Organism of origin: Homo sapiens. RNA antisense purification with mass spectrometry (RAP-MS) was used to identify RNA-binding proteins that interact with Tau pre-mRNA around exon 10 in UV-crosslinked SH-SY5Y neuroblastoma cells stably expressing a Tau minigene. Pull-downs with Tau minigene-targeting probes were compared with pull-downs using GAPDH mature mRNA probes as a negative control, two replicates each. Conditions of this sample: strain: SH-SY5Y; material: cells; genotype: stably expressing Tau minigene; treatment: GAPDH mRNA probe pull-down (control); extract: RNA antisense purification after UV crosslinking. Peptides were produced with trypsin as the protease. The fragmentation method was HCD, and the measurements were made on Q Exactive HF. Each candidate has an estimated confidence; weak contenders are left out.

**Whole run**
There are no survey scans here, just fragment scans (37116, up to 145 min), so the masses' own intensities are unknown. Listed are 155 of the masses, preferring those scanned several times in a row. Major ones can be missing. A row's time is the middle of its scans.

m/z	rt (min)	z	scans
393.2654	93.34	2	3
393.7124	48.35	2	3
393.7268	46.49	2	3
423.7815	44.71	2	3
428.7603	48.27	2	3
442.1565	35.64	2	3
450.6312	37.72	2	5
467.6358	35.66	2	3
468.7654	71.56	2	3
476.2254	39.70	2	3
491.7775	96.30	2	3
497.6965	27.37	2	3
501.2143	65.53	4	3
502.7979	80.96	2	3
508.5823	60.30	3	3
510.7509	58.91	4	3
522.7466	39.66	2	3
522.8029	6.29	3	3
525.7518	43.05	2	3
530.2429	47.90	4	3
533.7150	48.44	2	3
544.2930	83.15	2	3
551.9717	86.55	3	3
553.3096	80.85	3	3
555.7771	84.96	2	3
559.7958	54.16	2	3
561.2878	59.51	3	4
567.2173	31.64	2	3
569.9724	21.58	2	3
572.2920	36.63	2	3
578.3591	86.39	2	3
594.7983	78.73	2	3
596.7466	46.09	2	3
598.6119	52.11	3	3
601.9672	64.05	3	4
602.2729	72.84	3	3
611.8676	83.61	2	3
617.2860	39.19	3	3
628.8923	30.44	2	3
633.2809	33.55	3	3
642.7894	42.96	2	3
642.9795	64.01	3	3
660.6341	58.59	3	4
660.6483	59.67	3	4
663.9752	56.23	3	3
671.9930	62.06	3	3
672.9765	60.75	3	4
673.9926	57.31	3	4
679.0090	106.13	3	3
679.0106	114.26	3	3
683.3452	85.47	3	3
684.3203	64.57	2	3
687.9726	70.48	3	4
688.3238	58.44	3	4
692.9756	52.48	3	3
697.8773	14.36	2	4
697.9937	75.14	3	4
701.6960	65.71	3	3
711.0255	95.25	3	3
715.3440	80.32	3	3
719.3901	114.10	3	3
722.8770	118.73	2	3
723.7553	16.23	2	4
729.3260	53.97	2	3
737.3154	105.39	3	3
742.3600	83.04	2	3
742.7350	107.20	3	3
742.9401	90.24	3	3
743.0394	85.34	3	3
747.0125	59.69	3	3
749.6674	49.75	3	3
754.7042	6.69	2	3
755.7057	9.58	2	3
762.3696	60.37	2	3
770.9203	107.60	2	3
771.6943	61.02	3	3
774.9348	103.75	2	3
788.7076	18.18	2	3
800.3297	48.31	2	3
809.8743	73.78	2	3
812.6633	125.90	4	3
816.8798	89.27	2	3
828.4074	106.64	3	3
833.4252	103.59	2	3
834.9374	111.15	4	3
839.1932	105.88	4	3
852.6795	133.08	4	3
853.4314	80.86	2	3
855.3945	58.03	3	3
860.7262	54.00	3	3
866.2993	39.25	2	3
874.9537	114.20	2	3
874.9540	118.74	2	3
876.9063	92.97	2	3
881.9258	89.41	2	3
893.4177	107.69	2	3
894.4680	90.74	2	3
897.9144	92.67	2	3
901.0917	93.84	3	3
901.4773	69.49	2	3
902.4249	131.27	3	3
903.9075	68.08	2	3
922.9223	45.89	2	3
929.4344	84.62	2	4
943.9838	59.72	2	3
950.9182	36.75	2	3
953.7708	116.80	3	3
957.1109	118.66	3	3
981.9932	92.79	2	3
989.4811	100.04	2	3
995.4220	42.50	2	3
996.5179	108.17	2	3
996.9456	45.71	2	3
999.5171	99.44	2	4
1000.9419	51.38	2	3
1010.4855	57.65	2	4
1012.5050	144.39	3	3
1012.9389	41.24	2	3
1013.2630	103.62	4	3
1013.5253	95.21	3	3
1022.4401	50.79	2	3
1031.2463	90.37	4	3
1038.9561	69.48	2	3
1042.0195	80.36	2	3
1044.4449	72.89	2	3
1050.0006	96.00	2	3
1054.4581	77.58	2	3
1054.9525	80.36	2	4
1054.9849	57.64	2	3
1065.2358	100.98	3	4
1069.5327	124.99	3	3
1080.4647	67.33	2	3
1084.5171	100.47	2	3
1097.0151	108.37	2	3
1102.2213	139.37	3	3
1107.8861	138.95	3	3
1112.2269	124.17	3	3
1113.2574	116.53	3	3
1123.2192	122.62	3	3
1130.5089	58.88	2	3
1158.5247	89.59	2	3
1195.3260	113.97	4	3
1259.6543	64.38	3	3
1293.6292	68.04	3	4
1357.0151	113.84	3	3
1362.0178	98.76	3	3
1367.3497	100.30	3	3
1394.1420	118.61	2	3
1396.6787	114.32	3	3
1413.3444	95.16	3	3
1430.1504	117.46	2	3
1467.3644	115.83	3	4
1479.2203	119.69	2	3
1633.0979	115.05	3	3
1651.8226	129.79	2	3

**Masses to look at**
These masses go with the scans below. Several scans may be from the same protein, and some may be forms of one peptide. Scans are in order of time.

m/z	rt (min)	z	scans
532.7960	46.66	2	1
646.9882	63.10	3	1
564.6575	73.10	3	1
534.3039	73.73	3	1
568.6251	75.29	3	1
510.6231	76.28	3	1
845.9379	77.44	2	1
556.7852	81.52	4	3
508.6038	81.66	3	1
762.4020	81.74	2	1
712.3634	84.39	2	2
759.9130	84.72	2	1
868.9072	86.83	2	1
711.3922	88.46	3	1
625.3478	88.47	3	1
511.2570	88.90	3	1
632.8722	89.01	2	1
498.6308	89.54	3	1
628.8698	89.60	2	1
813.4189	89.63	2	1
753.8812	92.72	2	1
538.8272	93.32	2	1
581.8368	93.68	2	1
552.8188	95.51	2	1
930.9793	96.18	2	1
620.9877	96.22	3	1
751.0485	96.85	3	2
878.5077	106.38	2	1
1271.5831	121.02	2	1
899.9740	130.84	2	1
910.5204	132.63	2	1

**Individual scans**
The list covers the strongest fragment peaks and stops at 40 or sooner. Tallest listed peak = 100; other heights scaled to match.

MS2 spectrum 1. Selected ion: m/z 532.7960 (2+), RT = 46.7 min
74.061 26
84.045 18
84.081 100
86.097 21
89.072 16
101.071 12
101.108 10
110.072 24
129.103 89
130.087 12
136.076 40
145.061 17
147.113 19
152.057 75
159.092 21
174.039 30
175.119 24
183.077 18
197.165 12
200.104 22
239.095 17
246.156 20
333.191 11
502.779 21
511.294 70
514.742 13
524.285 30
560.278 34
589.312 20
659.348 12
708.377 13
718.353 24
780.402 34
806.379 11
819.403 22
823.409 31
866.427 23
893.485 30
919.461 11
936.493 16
Proposed peptides:
1. KLDNTK(+43.01)FR [favoured, 70%]
Identified fragments: imm(T) 74.061, imm(K-17) 84.081, imm(L/I) 86.097, a1 101.108, y1 175.119, parent-17^2 524.285, y5 708.377, y6-17 806.379, y6 823.409, y7-17 919.461, y7 936.493

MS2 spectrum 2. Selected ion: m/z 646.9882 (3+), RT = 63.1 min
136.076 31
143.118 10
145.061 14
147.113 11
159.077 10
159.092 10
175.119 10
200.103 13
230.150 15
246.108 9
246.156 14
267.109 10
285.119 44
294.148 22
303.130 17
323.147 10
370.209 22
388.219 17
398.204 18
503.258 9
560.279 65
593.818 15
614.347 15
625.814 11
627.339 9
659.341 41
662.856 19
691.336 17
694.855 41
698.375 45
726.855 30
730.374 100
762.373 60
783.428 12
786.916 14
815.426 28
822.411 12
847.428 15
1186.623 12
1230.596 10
Proposed peptides:
1. SGTGIAAMSVM(+15.99)RPEQIM(+15.99)K [probable, 90%]
2. SGTGIAAM(+15.99)SVMRPEQIM(+15.99)K [outside chance, 10%]
Identified fragments (best match): b2 145.061, y1 147.113, y2-64 230.150, b3 246.108, b4-18 285.119, y2 294.148, b4 303.130, b5-18 398.204, y10-64^2 593.818, y10^2 625.814, y11-64^2 659.341, y11^2 691.336, y12-64^2 694.855, y12^2 726.855, y13-64^2 730.374, y13^2 762.373, y15-64^2 815.426, y15^2 847.428, y10-64 1186.623

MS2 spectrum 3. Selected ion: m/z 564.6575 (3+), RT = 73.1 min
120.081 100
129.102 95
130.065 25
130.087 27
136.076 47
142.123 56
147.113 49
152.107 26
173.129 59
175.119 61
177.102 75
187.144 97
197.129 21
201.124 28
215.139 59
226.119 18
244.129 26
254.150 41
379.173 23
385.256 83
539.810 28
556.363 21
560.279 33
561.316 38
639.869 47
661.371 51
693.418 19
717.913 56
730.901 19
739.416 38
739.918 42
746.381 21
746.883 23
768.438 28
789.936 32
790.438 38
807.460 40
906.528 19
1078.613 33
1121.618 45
Proposed peptides:
1. LTGVSISQVNHK(+43.01)PLR [probable, 90%]
Identified fragments: int SI-28 173.129, y1 175.119, a2 187.144, b2-18 197.129, int SI 201.124, b2 215.139, int GVS-18 226.119, int GVS 244.129, b3-18 254.150, y3 385.256, y4 556.363, y9^2 561.316, y11^2 661.371, y5 693.418, y13-17^2 730.901, y13^2 739.416, y13^2 iso1 739.918, y14^2 789.936, y6-17 790.438, y6 807.460, y7 906.528, y9 1121.618

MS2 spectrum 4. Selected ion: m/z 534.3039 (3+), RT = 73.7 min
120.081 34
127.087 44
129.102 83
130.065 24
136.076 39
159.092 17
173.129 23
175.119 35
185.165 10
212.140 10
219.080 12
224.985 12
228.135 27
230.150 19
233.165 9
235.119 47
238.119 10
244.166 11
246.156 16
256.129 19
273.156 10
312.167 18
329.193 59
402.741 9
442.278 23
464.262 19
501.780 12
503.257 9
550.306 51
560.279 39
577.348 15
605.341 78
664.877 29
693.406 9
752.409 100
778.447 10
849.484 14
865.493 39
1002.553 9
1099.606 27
Proposed peptides:
1. TK(+43.01)TKPHLFYIPGR [favoured, 70%]
2. (+43.01)-TKTKPHLFYIPGR [outside chance, 15%]
Identified fragments (best match): imm(F) 120.081, imm(Y) 136.076, y1 175.119, int TK-18 212.140, int TK 230.150, int PH 235.119, b2-17 256.129, b2 273.156, y3-17 312.167, y3 329.193, y4 442.278, int TKPH 464.262, y8^2 501.780, y9^2 550.306, y5 605.341, y11^2 664.877, y6 752.409, y7 865.493, y8 1002.553, y9 1099.606

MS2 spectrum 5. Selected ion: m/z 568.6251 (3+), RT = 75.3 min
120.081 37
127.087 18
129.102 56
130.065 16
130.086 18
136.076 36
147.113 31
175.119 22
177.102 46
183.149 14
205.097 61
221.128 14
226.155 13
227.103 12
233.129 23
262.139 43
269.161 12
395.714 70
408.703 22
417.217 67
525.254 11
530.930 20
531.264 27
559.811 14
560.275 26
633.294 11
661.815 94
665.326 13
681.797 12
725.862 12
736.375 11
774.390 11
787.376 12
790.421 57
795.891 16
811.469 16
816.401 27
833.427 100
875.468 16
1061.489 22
Proposed peptides:
1. (+43.01)-LPKPSRDELFTDDK [outside chance, 30%]
Identified fragments: imm(F) 120.081, a1 129.102, y1-17 130.086, y1 147.113, a2 226.155, y2 262.139, y11^2 661.815, y12^2 725.862, y13^2 774.390

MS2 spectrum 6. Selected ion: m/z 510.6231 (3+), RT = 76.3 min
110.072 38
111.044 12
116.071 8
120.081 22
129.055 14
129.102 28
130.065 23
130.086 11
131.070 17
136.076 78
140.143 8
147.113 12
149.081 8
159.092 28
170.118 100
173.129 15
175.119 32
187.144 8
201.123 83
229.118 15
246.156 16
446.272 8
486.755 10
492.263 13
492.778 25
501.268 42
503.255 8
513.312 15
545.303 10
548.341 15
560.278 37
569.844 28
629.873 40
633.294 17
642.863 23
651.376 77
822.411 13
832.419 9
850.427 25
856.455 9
Proposed peptides: unassigned

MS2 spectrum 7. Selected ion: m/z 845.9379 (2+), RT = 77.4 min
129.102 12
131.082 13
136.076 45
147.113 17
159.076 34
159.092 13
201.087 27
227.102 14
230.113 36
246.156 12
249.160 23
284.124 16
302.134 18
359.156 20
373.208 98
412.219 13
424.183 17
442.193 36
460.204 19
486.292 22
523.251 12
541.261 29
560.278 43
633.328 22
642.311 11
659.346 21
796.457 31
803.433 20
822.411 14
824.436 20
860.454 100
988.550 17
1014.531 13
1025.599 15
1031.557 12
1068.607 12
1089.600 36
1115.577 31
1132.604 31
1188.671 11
Proposed peptides:
1. SAAETVTK(+43.01)GGIM(+15.99)LPEK [probable, 90%]
Identified fragments: y1-18 129.102, a2 131.082, y1 147.113, b2 159.076, int AE 201.087, int PE 227.102, b3 230.113, int AET-18 284.124, int AET 302.134, b4 359.156, y3 373.208, b5-18 442.193, b5 460.204, y4 486.292, b6-18 541.261, y5 633.328, b7-18 642.311, y8-64 796.457, y7 803.433, y8 860.454, y9-17 1014.531, y9 1031.557, y10-64 1068.607, y10-17 1115.577, y10 1132.604

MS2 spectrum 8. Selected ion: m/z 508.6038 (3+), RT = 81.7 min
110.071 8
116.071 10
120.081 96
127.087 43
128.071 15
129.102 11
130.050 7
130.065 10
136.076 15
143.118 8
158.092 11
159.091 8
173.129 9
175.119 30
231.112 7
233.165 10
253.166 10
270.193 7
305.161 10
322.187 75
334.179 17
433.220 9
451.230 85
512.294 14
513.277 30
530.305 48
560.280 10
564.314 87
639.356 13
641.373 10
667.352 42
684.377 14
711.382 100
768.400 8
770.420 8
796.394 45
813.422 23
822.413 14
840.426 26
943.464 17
Proposed peptides:
1. LRENK(+43.01)EFLEFR [probable, 90%]
Identified fragments: imm(F) 120.081, b2-17^2 127.087, y1-17 158.092, y1 175.119, b2-17 253.166, b2 270.193, y2-17 305.161, y2 322.187, b5-17^2 334.179, y3-18 433.220, y3 451.230, b4 513.277, y4 564.314, b5-17 667.352, b5 684.377, y5 711.382, b6-17 796.394, b6 813.422, y6-18 822.413, y6 840.426, b7-17 943.464

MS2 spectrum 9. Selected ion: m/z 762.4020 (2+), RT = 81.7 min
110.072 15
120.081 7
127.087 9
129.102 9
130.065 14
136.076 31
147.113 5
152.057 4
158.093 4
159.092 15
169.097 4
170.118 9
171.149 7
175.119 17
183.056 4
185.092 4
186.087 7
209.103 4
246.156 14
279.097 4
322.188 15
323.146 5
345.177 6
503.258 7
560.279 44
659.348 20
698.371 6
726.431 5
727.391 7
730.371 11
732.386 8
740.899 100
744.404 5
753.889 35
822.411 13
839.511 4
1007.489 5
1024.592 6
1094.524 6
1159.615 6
Proposed peptides:
1. LRENK(+43.01)EFLEFR [outside chance, 30%]
Identified fragments: imm(F) 120.081, y1-17 158.093, y1 175.119, y2 322.188, parent-17^2 753.889, y6-18 822.411

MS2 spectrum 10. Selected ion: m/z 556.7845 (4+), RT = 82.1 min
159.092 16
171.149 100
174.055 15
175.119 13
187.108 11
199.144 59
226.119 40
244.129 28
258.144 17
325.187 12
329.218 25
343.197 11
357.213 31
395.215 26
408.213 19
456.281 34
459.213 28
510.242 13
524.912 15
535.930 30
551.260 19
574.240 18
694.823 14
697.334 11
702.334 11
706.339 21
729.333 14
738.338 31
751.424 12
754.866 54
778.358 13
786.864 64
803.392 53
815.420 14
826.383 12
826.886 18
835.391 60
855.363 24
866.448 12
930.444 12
Proposed peptides:
1. VVVSGLPPSGSWQDLKDHM(+15.99)R [secure, 99%]
Identified fragments: imm(W) 159.092, a2 171.149, y1 175.119, int VS 187.108, b2 199.144, int KD 244.129, int SGL 258.144, int VVSG 343.197, int DLK 357.213, y3-64 395.215, y6^2 408.213, y3 459.213, y4-64 510.242, y13^3 524.912, y4 574.240, y11^2 694.823, y5 702.334, y12-64^2 706.339, y12-18^2 729.333, y12^2 738.338, y6-64 751.424, y13-64^2 754.866, y13-17^2 778.358, y13^2 786.864, y14-64^2 803.392, y6 815.420, y14-18^2 826.383, y14-18^2 iso1 826.886, y14^2 835.391, y7-64 866.448, y7 930.444

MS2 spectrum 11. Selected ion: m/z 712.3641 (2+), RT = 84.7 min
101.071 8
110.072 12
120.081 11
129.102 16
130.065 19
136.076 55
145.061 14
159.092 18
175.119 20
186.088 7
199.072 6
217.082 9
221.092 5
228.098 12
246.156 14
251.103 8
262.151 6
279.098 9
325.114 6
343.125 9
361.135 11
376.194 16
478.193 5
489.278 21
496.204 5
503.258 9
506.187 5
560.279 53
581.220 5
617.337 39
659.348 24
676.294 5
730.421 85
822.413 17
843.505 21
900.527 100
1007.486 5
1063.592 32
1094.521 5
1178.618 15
Proposed peptides:
1. GSTDYGILQINSR [secure, 99%]
Identified fragments: imm(Q) 101.071, imm(Y) 136.076, b2 145.061, y1 175.119, int TD-18 199.072, int TD 217.082, int YG 221.092, b3-18 228.098, int DY-28 251.103, y2 262.151, int DY 279.098, b4-18 343.125, b4 361.135, y3 376.194, y4 489.278, b5-18 506.187, b6 581.220, y5 617.337, b7-18 676.294, y6 730.421, y7 843.505, y8 900.527, y9 1063.592, y10 1178.618

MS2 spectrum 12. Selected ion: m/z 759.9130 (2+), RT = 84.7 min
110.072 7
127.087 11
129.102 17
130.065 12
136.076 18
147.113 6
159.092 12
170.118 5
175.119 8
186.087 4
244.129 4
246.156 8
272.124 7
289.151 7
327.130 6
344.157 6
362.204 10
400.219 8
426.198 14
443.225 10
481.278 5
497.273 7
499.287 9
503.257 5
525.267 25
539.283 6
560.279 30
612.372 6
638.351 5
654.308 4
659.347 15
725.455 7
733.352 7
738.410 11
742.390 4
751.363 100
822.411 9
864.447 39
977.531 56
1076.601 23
Proposed peptides:
1. VGDK(+43.01)VLLPEYGGTK [probable, 90%]
Identified fragments: a2 129.102, imm(Y) 136.076, y1 147.113, a3 244.129, b3 272.124, int GDK(+43.01) 344.157, y4 362.204, b4-17 426.198, b4 443.225, int DK(+43.01)VL 499.287, y5 525.267, b6-17 638.351, y6 654.308, y7-18 733.352, y7 751.363, y8 864.447, y9 977.531, y10 1076.601

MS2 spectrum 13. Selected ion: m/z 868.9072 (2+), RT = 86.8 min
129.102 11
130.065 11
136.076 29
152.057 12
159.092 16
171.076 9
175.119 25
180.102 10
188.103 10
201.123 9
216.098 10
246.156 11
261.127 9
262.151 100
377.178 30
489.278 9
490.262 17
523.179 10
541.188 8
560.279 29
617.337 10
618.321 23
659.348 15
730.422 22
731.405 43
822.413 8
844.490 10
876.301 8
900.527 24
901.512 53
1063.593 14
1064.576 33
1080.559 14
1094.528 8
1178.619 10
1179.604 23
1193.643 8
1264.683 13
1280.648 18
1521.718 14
Proposed peptides: unidentified

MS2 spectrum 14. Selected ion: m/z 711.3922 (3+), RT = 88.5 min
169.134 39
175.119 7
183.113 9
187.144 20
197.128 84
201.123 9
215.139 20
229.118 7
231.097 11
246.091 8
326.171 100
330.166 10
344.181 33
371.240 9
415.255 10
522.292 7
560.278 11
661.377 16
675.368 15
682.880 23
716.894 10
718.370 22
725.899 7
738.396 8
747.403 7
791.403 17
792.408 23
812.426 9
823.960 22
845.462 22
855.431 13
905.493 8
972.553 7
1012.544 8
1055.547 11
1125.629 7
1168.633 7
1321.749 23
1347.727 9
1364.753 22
Proposed peptides:
1. LTEVPVEPVLTVHPESK(+43.01)SK [favoured, 80%]
2. LTEVPVEPVLTVHPESKSK(+43.01) [outside chance, 5%]
Identified fragments (best match): int TV-18 183.113, a2 187.144, b2-18 197.128, int TV 201.123, b2 215.139, int EV 229.118, int TE 231.097, b3-18 326.171, int TEV 330.166, b3 344.181, b5-18 522.292, y12^2 682.880, y6 718.370, y13-18^2 738.396, y13^2 747.403, y15^2 845.462, y7 855.431, y9 1055.547, y10 1168.633, y12-17 1347.727, y12 1364.753

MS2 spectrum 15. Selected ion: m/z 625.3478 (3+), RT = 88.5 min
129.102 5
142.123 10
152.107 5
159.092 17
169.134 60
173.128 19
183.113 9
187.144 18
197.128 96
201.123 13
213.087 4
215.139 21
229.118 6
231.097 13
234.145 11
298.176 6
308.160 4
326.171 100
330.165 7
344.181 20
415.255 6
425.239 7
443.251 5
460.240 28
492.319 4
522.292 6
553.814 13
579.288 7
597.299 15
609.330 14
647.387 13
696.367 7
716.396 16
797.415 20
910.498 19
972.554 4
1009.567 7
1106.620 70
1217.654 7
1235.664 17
Proposed peptides:
1. LTEVPVEPVLTVHPESK [secure, 99%]
Identified fragments: y1-18 129.102, int TV-28 173.128, int TV-18 183.113, a2 187.144, b2-18 197.128, int TV 201.123, int TE-18 213.087, b2 215.139, int EV 229.118, int TE 231.097, y2 234.145, b3-18 326.171, int TEV 330.165, b3 344.181, a4 415.255, b4-18 425.239, b4 443.251, y4 460.240, b5-18 522.292, y10^2 553.814, y5-18 579.288, y5 597.299, y11-18^2 609.330, int PVLTVH 647.387, y6 696.367, y13^2 716.396, y7 797.415, y8 910.498, y9 1009.567, y10 1106.620, y11-18 1217.654, y11 1235.664

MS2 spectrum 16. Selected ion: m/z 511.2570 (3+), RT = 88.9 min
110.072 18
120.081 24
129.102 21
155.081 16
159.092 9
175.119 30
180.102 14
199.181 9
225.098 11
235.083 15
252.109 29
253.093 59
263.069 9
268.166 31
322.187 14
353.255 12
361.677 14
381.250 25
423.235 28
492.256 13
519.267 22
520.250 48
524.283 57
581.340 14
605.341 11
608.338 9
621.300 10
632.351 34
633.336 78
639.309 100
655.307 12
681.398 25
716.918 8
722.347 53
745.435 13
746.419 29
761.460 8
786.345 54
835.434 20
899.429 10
Proposed peptides:
1. KFYTDLMNMIQK [uncertain, 50%]
2. KFYTDMLNMIQK [outside chance, 10%]
Identified fragments (best match): imm(F) 120.081, y1-18 129.102, y5 633.336, b5 655.307, b7 899.429

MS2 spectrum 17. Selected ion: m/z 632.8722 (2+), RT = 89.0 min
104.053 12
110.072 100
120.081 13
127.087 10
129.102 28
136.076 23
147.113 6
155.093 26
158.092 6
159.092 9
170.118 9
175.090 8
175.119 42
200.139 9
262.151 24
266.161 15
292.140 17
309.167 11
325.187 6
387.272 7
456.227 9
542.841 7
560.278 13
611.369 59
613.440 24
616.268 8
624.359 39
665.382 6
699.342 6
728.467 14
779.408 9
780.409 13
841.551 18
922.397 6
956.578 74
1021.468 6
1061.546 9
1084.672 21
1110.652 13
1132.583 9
Proposed peptides: no confident match

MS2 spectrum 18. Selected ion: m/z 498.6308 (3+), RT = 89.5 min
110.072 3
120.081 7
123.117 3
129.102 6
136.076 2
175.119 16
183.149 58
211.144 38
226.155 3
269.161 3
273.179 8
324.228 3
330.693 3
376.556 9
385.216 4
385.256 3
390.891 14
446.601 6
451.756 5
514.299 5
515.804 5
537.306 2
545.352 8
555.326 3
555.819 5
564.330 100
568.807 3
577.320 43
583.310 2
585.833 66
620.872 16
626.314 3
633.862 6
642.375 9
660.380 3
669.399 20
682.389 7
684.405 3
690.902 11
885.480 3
Proposed peptides:
1. LPIPK(+43.01)LEDTIRR [probable, 85%]
Identified fragments: y1 175.119, a2 183.149, b2 211.144, int PK(+43.01) 269.161, y4^2 273.179, b3 324.228, y5^2 330.693, y9^3 390.891, y7^2 451.756, y8^2 537.306, y4 545.352, y9-17^2 577.320, y9^2 585.833, int PK(+43.01)LED 626.314, y10-17^2 633.862, y10^2 642.375, y5 660.380, y11-17^2 682.389, y11^2 690.902, y7-17 885.480

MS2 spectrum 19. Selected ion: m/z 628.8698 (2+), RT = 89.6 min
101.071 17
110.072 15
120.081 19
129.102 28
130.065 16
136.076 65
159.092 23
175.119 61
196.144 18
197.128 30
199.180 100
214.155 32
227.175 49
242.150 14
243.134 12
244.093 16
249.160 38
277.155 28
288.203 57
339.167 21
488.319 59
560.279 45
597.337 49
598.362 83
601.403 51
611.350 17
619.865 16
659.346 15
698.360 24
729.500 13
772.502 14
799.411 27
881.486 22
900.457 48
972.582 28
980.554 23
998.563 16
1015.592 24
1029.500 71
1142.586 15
Proposed peptides:
1. QLNEK(+43.01)ISLLR [probable, 90%]
Identified fragments: a1 101.071, y1 175.119, a2 214.155, b2 242.150, y2 288.203, b3-17 339.167, y4 488.319, y5 601.403, parent-18^2 619.865, y6 772.502, y8-17 998.563, y8 1015.592

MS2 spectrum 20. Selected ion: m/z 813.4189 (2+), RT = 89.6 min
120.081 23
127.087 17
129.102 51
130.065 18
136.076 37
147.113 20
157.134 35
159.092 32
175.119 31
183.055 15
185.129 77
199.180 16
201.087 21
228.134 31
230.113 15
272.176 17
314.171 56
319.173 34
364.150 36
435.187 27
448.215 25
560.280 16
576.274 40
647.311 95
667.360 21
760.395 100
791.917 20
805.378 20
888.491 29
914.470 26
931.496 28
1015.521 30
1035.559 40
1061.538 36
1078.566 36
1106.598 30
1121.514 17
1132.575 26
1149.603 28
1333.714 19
Proposed peptides:
1. IAEYAFK(+43.01)LAQESGR [probable, 90%]
Identified fragments: imm(F) 120.081, imm(Y) 136.076, a2 157.134, y1 175.119, b2 185.129, int AE 201.087, b3 314.171, y3 319.173, int AEY 364.150, int AEYA 435.187, y4 448.215, y5 576.274, y6 647.311, y7 760.395, y8-17 914.470, y8 931.496, y9-17 1061.538, y9 1078.566, y10-17 1132.575, y10 1149.603

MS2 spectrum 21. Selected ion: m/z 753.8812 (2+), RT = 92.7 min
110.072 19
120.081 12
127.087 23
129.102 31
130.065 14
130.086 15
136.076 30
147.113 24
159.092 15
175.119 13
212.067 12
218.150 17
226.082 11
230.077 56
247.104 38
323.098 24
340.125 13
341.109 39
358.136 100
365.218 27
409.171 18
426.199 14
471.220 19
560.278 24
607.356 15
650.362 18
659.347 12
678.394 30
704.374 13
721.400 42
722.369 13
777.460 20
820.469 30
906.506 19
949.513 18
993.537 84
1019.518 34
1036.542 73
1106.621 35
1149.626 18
Proposed peptides:
1. DNQLSEVANK(+43.01)FAK [probable, 90%]
Identified fragments: imm(F) 120.081, y1-18 129.102, y1-17 130.086, y1 147.113, b2-18 212.067, y2 218.150, b2 230.077, b3-18 340.125, b3-17 341.109, b3 358.136, y3 365.218, b4 471.220, y5 650.362, y6-17 704.374, y6 721.400, y7 820.469, y8 949.513, y9-17 1019.518, y9 1036.542, y10 1149.626

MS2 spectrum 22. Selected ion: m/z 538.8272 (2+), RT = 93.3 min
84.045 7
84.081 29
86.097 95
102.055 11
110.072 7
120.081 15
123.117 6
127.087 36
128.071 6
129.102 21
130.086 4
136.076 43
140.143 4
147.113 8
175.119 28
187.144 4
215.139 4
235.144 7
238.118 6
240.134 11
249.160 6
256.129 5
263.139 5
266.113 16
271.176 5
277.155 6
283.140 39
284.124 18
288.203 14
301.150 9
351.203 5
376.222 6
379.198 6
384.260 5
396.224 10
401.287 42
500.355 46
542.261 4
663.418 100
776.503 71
Proposed peptides:
1. EK(+43.01)IYVLLR [favoured, 80%]
2. (+43.01)-EKIYVLLR [outside chance, 5%]
Identified fragments (best match): imm(E-18) 84.045, imm(L/I) 86.097, a1 102.055, imm(Y) 136.076, y1 175.119, int YV-28 235.144, int IY-28 249.160, int YV 263.139, y2-17 271.176, int IY 277.155, b2-18 283.140, b2-17 284.124, y2 288.203, b2 301.150, int IYV 376.222, y3-17 384.260, b3-18 396.224, y3 401.287, y4 500.355, y5 663.418, y6 776.503

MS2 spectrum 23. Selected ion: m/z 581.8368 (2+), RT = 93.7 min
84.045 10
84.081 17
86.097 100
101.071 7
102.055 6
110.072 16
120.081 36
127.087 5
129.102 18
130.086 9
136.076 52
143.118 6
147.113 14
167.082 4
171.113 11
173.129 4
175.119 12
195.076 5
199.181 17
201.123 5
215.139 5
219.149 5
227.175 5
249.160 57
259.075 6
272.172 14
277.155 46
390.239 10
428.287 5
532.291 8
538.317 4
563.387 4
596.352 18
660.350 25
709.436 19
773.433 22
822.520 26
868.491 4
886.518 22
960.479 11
Proposed peptides:
1. LYLIQM(+15.99)IPR [secure, 99%]
Identified fragments: imm(Q-17) 84.045, imm(L/I) 86.097, imm(Q) 101.071, imm(Y) 136.076, y1 175.119, int LI-28 199.181, int LI 227.175, a2 249.160, y2 272.172, b2 277.155, b3 390.239, y4 532.291, y5-64 596.352, y5 660.350, y6-64 709.436, y6 773.433, y7-64 822.520, y7 886.518

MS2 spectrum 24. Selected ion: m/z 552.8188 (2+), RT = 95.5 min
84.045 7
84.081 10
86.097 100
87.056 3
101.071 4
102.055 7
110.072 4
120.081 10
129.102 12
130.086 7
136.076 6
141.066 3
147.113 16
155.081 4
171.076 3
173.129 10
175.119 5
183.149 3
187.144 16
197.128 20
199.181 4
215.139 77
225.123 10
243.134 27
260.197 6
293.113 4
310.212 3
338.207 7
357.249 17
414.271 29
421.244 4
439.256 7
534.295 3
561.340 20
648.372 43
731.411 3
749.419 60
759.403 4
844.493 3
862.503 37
Proposed peptides:
1. ELLTSFGPLK [secure, 99%]
Identified fragments: imm(E-18) 84.045, imm(K-17) 84.081, imm(L/I) 86.097, a1 102.055, imm(F) 120.081, y1-18 129.102, y1-17 130.086, y1 147.113, int GP 155.081, a2 215.139, b2-18 225.123, b2 243.134, y2 260.197, b3-18 338.207, y3 357.249, y4 414.271, b4-18 439.256, y5 561.340, y6 648.372, y7-18 731.411, y7 749.419, y8-18 844.493, y8 862.503

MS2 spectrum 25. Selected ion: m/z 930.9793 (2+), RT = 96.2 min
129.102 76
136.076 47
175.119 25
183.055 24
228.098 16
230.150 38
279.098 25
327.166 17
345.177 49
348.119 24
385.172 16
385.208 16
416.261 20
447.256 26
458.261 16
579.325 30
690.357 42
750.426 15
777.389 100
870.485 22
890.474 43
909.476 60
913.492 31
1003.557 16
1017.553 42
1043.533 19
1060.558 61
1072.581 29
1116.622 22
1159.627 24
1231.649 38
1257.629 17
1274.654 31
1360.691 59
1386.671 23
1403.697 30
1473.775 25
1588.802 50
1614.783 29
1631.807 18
Proposed peptides:
1. TKDIEDVFYK(+43.01)YGAIR [probable, 90%]
Identified fragments: imm(Y) 136.076, y1 175.119, b2 230.150, b3-18 327.166, b3 345.177, y4 416.261, b4 458.261, y5 579.325, y6 750.426, y7 913.492, y8-17 1043.533, y8 1060.558, y9 1159.627, y10-17 1257.629, y10 1274.654, y11-17 1386.671, y11 1403.697, y13-17 1614.783, y13 1631.807

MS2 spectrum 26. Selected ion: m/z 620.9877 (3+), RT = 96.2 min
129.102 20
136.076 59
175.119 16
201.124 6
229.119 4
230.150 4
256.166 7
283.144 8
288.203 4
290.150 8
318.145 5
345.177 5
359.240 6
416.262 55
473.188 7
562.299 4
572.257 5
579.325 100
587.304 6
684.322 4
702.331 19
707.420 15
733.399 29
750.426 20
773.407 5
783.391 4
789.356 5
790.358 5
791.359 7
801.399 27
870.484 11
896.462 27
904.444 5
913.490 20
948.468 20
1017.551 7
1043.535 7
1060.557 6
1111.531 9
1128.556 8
The same neutral mass as scan 25, in a different charge state and at about the same time. Recurring here: scan 25's b2, b3, y1, y4, y5, y6, y7 and y8.
Proposed peptides:
1. TKDIEDVFYK(+43.01)YGAIR [probable, 90%]
Identified fragments: imm(Y) 136.076, y1 175.119, int DI-28 201.124, int DI 229.119, b2 230.150, y2 288.203, b3 345.177, y3 359.240, y4 416.262, int DIED 473.188, y5-17 562.299, y5 579.325, b5 587.304, b6-18 684.322, b6 702.331, y6-17 733.399, y6 750.426, a7 773.407, b7-18 783.391, b7 801.399, y7-17 896.462, y7 913.490, b8 948.468, y8-17 1043.535, y8 1060.557, b9 1111.531

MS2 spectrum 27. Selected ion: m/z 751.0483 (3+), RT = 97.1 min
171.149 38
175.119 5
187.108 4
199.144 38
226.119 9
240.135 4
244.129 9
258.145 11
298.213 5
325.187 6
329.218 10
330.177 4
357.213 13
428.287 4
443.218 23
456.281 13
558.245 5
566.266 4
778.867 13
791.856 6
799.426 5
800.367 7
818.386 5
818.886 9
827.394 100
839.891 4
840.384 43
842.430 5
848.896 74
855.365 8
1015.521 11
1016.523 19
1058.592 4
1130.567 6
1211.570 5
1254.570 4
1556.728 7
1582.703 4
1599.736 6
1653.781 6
Proposed peptides:
1. VVVSGLPPSGSWQDLK(+43.01)DHMR [outside chance, 25%]
Identified fragments: a2 171.149, y1 175.119, int VS 187.108, b2 199.144, int VSG-18 226.119, int SGL-18 240.135, int VSG 244.129, int SGL 258.145, b3 298.213, int VSGL 357.213, y3 443.218, y4 558.245, y13-17^2 791.856, y13^2 800.367, y14-18^2 839.891, y14-17^2 840.384, y6 842.430, y14^2 848.896, y9-17 1254.570, y13-17 1582.703, y13 1599.736

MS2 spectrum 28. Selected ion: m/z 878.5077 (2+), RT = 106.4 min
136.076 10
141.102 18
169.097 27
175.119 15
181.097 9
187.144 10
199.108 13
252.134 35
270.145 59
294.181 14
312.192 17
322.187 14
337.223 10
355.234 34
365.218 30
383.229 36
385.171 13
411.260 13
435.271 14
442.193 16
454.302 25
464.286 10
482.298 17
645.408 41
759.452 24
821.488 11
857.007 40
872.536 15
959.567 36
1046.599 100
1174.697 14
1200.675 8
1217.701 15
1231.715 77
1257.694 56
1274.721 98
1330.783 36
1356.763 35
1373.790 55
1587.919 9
Proposed peptides:
1. APTIVGK(+43.01)SSLNPILFR [probable, 90%]
Identified fragments: a2 141.102, b2 169.097, y1 175.119, int PT-18 181.097, int PT 199.108, b3-18 252.134, b3 270.145, int PTI-18 294.181, int PTI 312.192, y2 322.187, a4 355.234, b4-18 365.218, b4 383.229, int PTIV 411.260, y3 435.271, a5 454.302, b5-18 464.286, b5 482.298, y5 645.408, y6 759.452, y7 872.536, y8 959.567, y9 1046.599, y10-17 1200.675, y10 1217.701, y11-17 1257.694, y11 1274.721, y12-17 1356.763, y12 1373.790, y14 1587.919

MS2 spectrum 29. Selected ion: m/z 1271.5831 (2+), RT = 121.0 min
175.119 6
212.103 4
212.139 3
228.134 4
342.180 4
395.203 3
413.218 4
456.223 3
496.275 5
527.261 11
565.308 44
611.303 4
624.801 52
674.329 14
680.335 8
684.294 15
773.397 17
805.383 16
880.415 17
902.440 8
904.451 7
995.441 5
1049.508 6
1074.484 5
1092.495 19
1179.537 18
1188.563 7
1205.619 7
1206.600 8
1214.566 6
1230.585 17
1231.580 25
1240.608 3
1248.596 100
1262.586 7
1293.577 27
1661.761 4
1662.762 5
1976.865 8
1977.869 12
Proposed peptides:
1. GGPPFAFVEFEDPRDAEDAVYGR picked at isotope +1 [probable, 90%]
Identified fragments: y1 175.119, b3 212.103, int PPF 342.180, y3 395.203, int PPFA 413.218, b5 456.223, b6 527.261, y5 565.308, y11^2 624.801, b7 674.329, y6 680.335, int PRDAED 684.294, b8 773.397, y8 880.415, b9 902.440, y9 995.441, b10 1049.508, y11-18 1230.585, y11-17 1231.580, y11 1248.596, b12 1293.577, b15 1661.761, b15 iso1 1662.762, b18 1976.865, b18 iso1 1977.869

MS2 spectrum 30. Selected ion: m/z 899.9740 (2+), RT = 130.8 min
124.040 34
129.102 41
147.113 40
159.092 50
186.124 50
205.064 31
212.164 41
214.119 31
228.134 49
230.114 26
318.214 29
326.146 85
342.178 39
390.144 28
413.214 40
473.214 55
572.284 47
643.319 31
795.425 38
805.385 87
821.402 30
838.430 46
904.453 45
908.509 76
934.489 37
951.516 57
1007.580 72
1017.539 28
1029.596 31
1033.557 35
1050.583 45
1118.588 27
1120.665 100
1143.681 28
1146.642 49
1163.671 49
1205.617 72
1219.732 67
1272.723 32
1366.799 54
Proposed peptides:
1. GM(+15.99)GGAFVLVLYDEIK(+43.01)K [favoured, 65%]
2. GM(+15.99)GGAFVLVLYDELK(+43.01)K [outside chance, 25%]
Identified fragments (best match): y1-18 129.102, y1 147.113, b2 205.064, y2 318.214, b5-64 326.146, b5 390.144, b6-64 473.214, b7-64 572.284, y6-17 821.402, y6 838.430, y7-17 934.489, y7 951.516, y8-17 1033.557, y8 1050.583, y9-17 1146.642, y9 1163.671

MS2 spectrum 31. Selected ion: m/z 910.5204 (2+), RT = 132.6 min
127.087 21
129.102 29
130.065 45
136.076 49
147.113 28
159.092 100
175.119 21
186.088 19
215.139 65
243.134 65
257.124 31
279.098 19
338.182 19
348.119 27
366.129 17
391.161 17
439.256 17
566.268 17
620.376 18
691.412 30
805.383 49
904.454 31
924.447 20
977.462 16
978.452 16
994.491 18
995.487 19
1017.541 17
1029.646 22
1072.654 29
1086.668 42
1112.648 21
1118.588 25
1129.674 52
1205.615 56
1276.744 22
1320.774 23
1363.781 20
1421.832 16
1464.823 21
Compared with scan 24, this peptide measures about 715.40 Da heavier. The peaks in common include that scan's b2 and y1. Moved by the same mass: scan 24's y3 to 1072.654 (y9 here), y4 to 1129.674 (y10 here), y5 to 1276.744 (y11 here), y6 to 1363.781 (y12 here), y7 to 1464.823 (y13 here).
Proposed peptides:
1. ELLTSFGPLK(+43.01)AFNLVK [probable, 85%]
Identified fragments: y1-18 129.102, y1 147.113, a2 215.139, b2 243.134, b4-18 439.256, y5 620.376, y6 691.412, y9 1072.654, y10-17 1112.648, y10 1129.674, y11 1276.744, y12 1363.781, y13 1464.823

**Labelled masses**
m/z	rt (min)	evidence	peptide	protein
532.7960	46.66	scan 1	KLDNTK(+43.01)FR (uncertain)	SRSF1, if the peptide is right
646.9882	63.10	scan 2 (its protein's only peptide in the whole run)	SGTGIAAMSVM(+15.99)RPEQIM(+15.99)K (site uncertain)	ATP6V0C (rests on one peptide)
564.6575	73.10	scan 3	LTGVSISQVNHK(+43.01)PLR	FLOT1
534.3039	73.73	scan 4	TK(+43.01)TKPHLFYIPGR (site uncertain)	PNN
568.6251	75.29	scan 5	(+43.01)-LPKPSRDELFTDDK (only a guess)	CPT2, if the peptide is right
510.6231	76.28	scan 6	not assigned	-
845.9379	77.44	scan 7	SAAETVTK(+43.01)GGIM(+15.99)LPEK	HSPE1
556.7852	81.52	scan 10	VVVSGLPPSGSWQDLKDHM(+15.99)R	SRSF1
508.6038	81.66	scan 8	LRENK(+43.01)EFLEFR	NIPSNAP2
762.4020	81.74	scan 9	LRENK(+43.01)EFLEFR (only a guess)	NIPSNAP2, if the peptide is right
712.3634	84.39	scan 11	GSTDYGILQINSR	LYZ of Gallus gallus, a contaminant
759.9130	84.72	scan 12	VGDK(+43.01)VLLPEYGGTK	HSPE1
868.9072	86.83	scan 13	not assigned	-
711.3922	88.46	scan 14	LTEVPVEPVLTVHPESK(+43.01)SK (site uncertain)	PNN
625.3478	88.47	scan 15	LTEVPVEPVLTVHPESK	PNN
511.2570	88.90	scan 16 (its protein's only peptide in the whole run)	KFYTDLMNMIQK (only a guess)	SLC26A7, if the peptide is right (rests on one peptide)
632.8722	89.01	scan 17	not assigned	-
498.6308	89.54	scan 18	LPIPK(+43.01)LEDTIRR	CPT2
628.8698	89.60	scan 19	QLNEK(+43.01)ISLLR	MACROD1
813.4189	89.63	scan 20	IAEYAFK(+43.01)LAQESGR	IDH3G
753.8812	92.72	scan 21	DNQLSEVANK(+43.01)FAK	NOLC1
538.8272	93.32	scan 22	EK(+43.01)IYVLLR (site uncertain)	ERH
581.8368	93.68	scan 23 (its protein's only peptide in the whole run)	LYLIQM(+15.99)IPR	TFB2M (rests on one peptide)
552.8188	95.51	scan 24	ELLTSFGPLK	U2AF2
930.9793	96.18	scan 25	TKDIEDVFYK(+43.01)YGAIR	SRSF1
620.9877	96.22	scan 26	TKDIEDVFYK(+43.01)YGAIR	SRSF1
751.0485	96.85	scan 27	VVVSGLPPSGSWQDLK(+43.01)DHMR (only a guess)	SRSF1, if the peptide is right
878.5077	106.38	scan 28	APTIVGK(+43.01)SSLNPILFR	DDOST
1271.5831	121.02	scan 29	GGPPFAFVEFEDPRDAEDAVYGR picked at isotope +1	SRSF1
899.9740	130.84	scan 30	GM(+15.99)GGAFVLVLYDEIK(+43.01)K (I or L uncertain)	SLC25A5 (or a close relative)
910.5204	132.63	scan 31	ELLTSFGPLK(+43.01)AFNLVK	U2AF2

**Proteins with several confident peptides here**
- Scans 4, 14 and 15: 3 peptides of Pinin (PNN, Q9H307). These scans cover residues 235-247 and 537-555 of its 717 residues.
- Scans 7 and 12: 2 peptides of 10 kDa heat shock protein, mitochondrial (HSPE1, P61604). These scans cover residues 21-36 and 67-80 of its 102 residues.
- Scans 10, 25, 26 and 29: 3 peptides of Serine/arginine-rich splicing factor 1 (SRSF1, Q07955). These scans cover residues 29-43, 52-74 and 123-142 of its 248 residues. Scans 1 and 27 may belong here too.
- Scans 24 and 31: 2 peptides of Splicing factor U2AF 65 kDa subunit (U2AF2, P26368). These scans cover residues 277-292 of its 475 residues.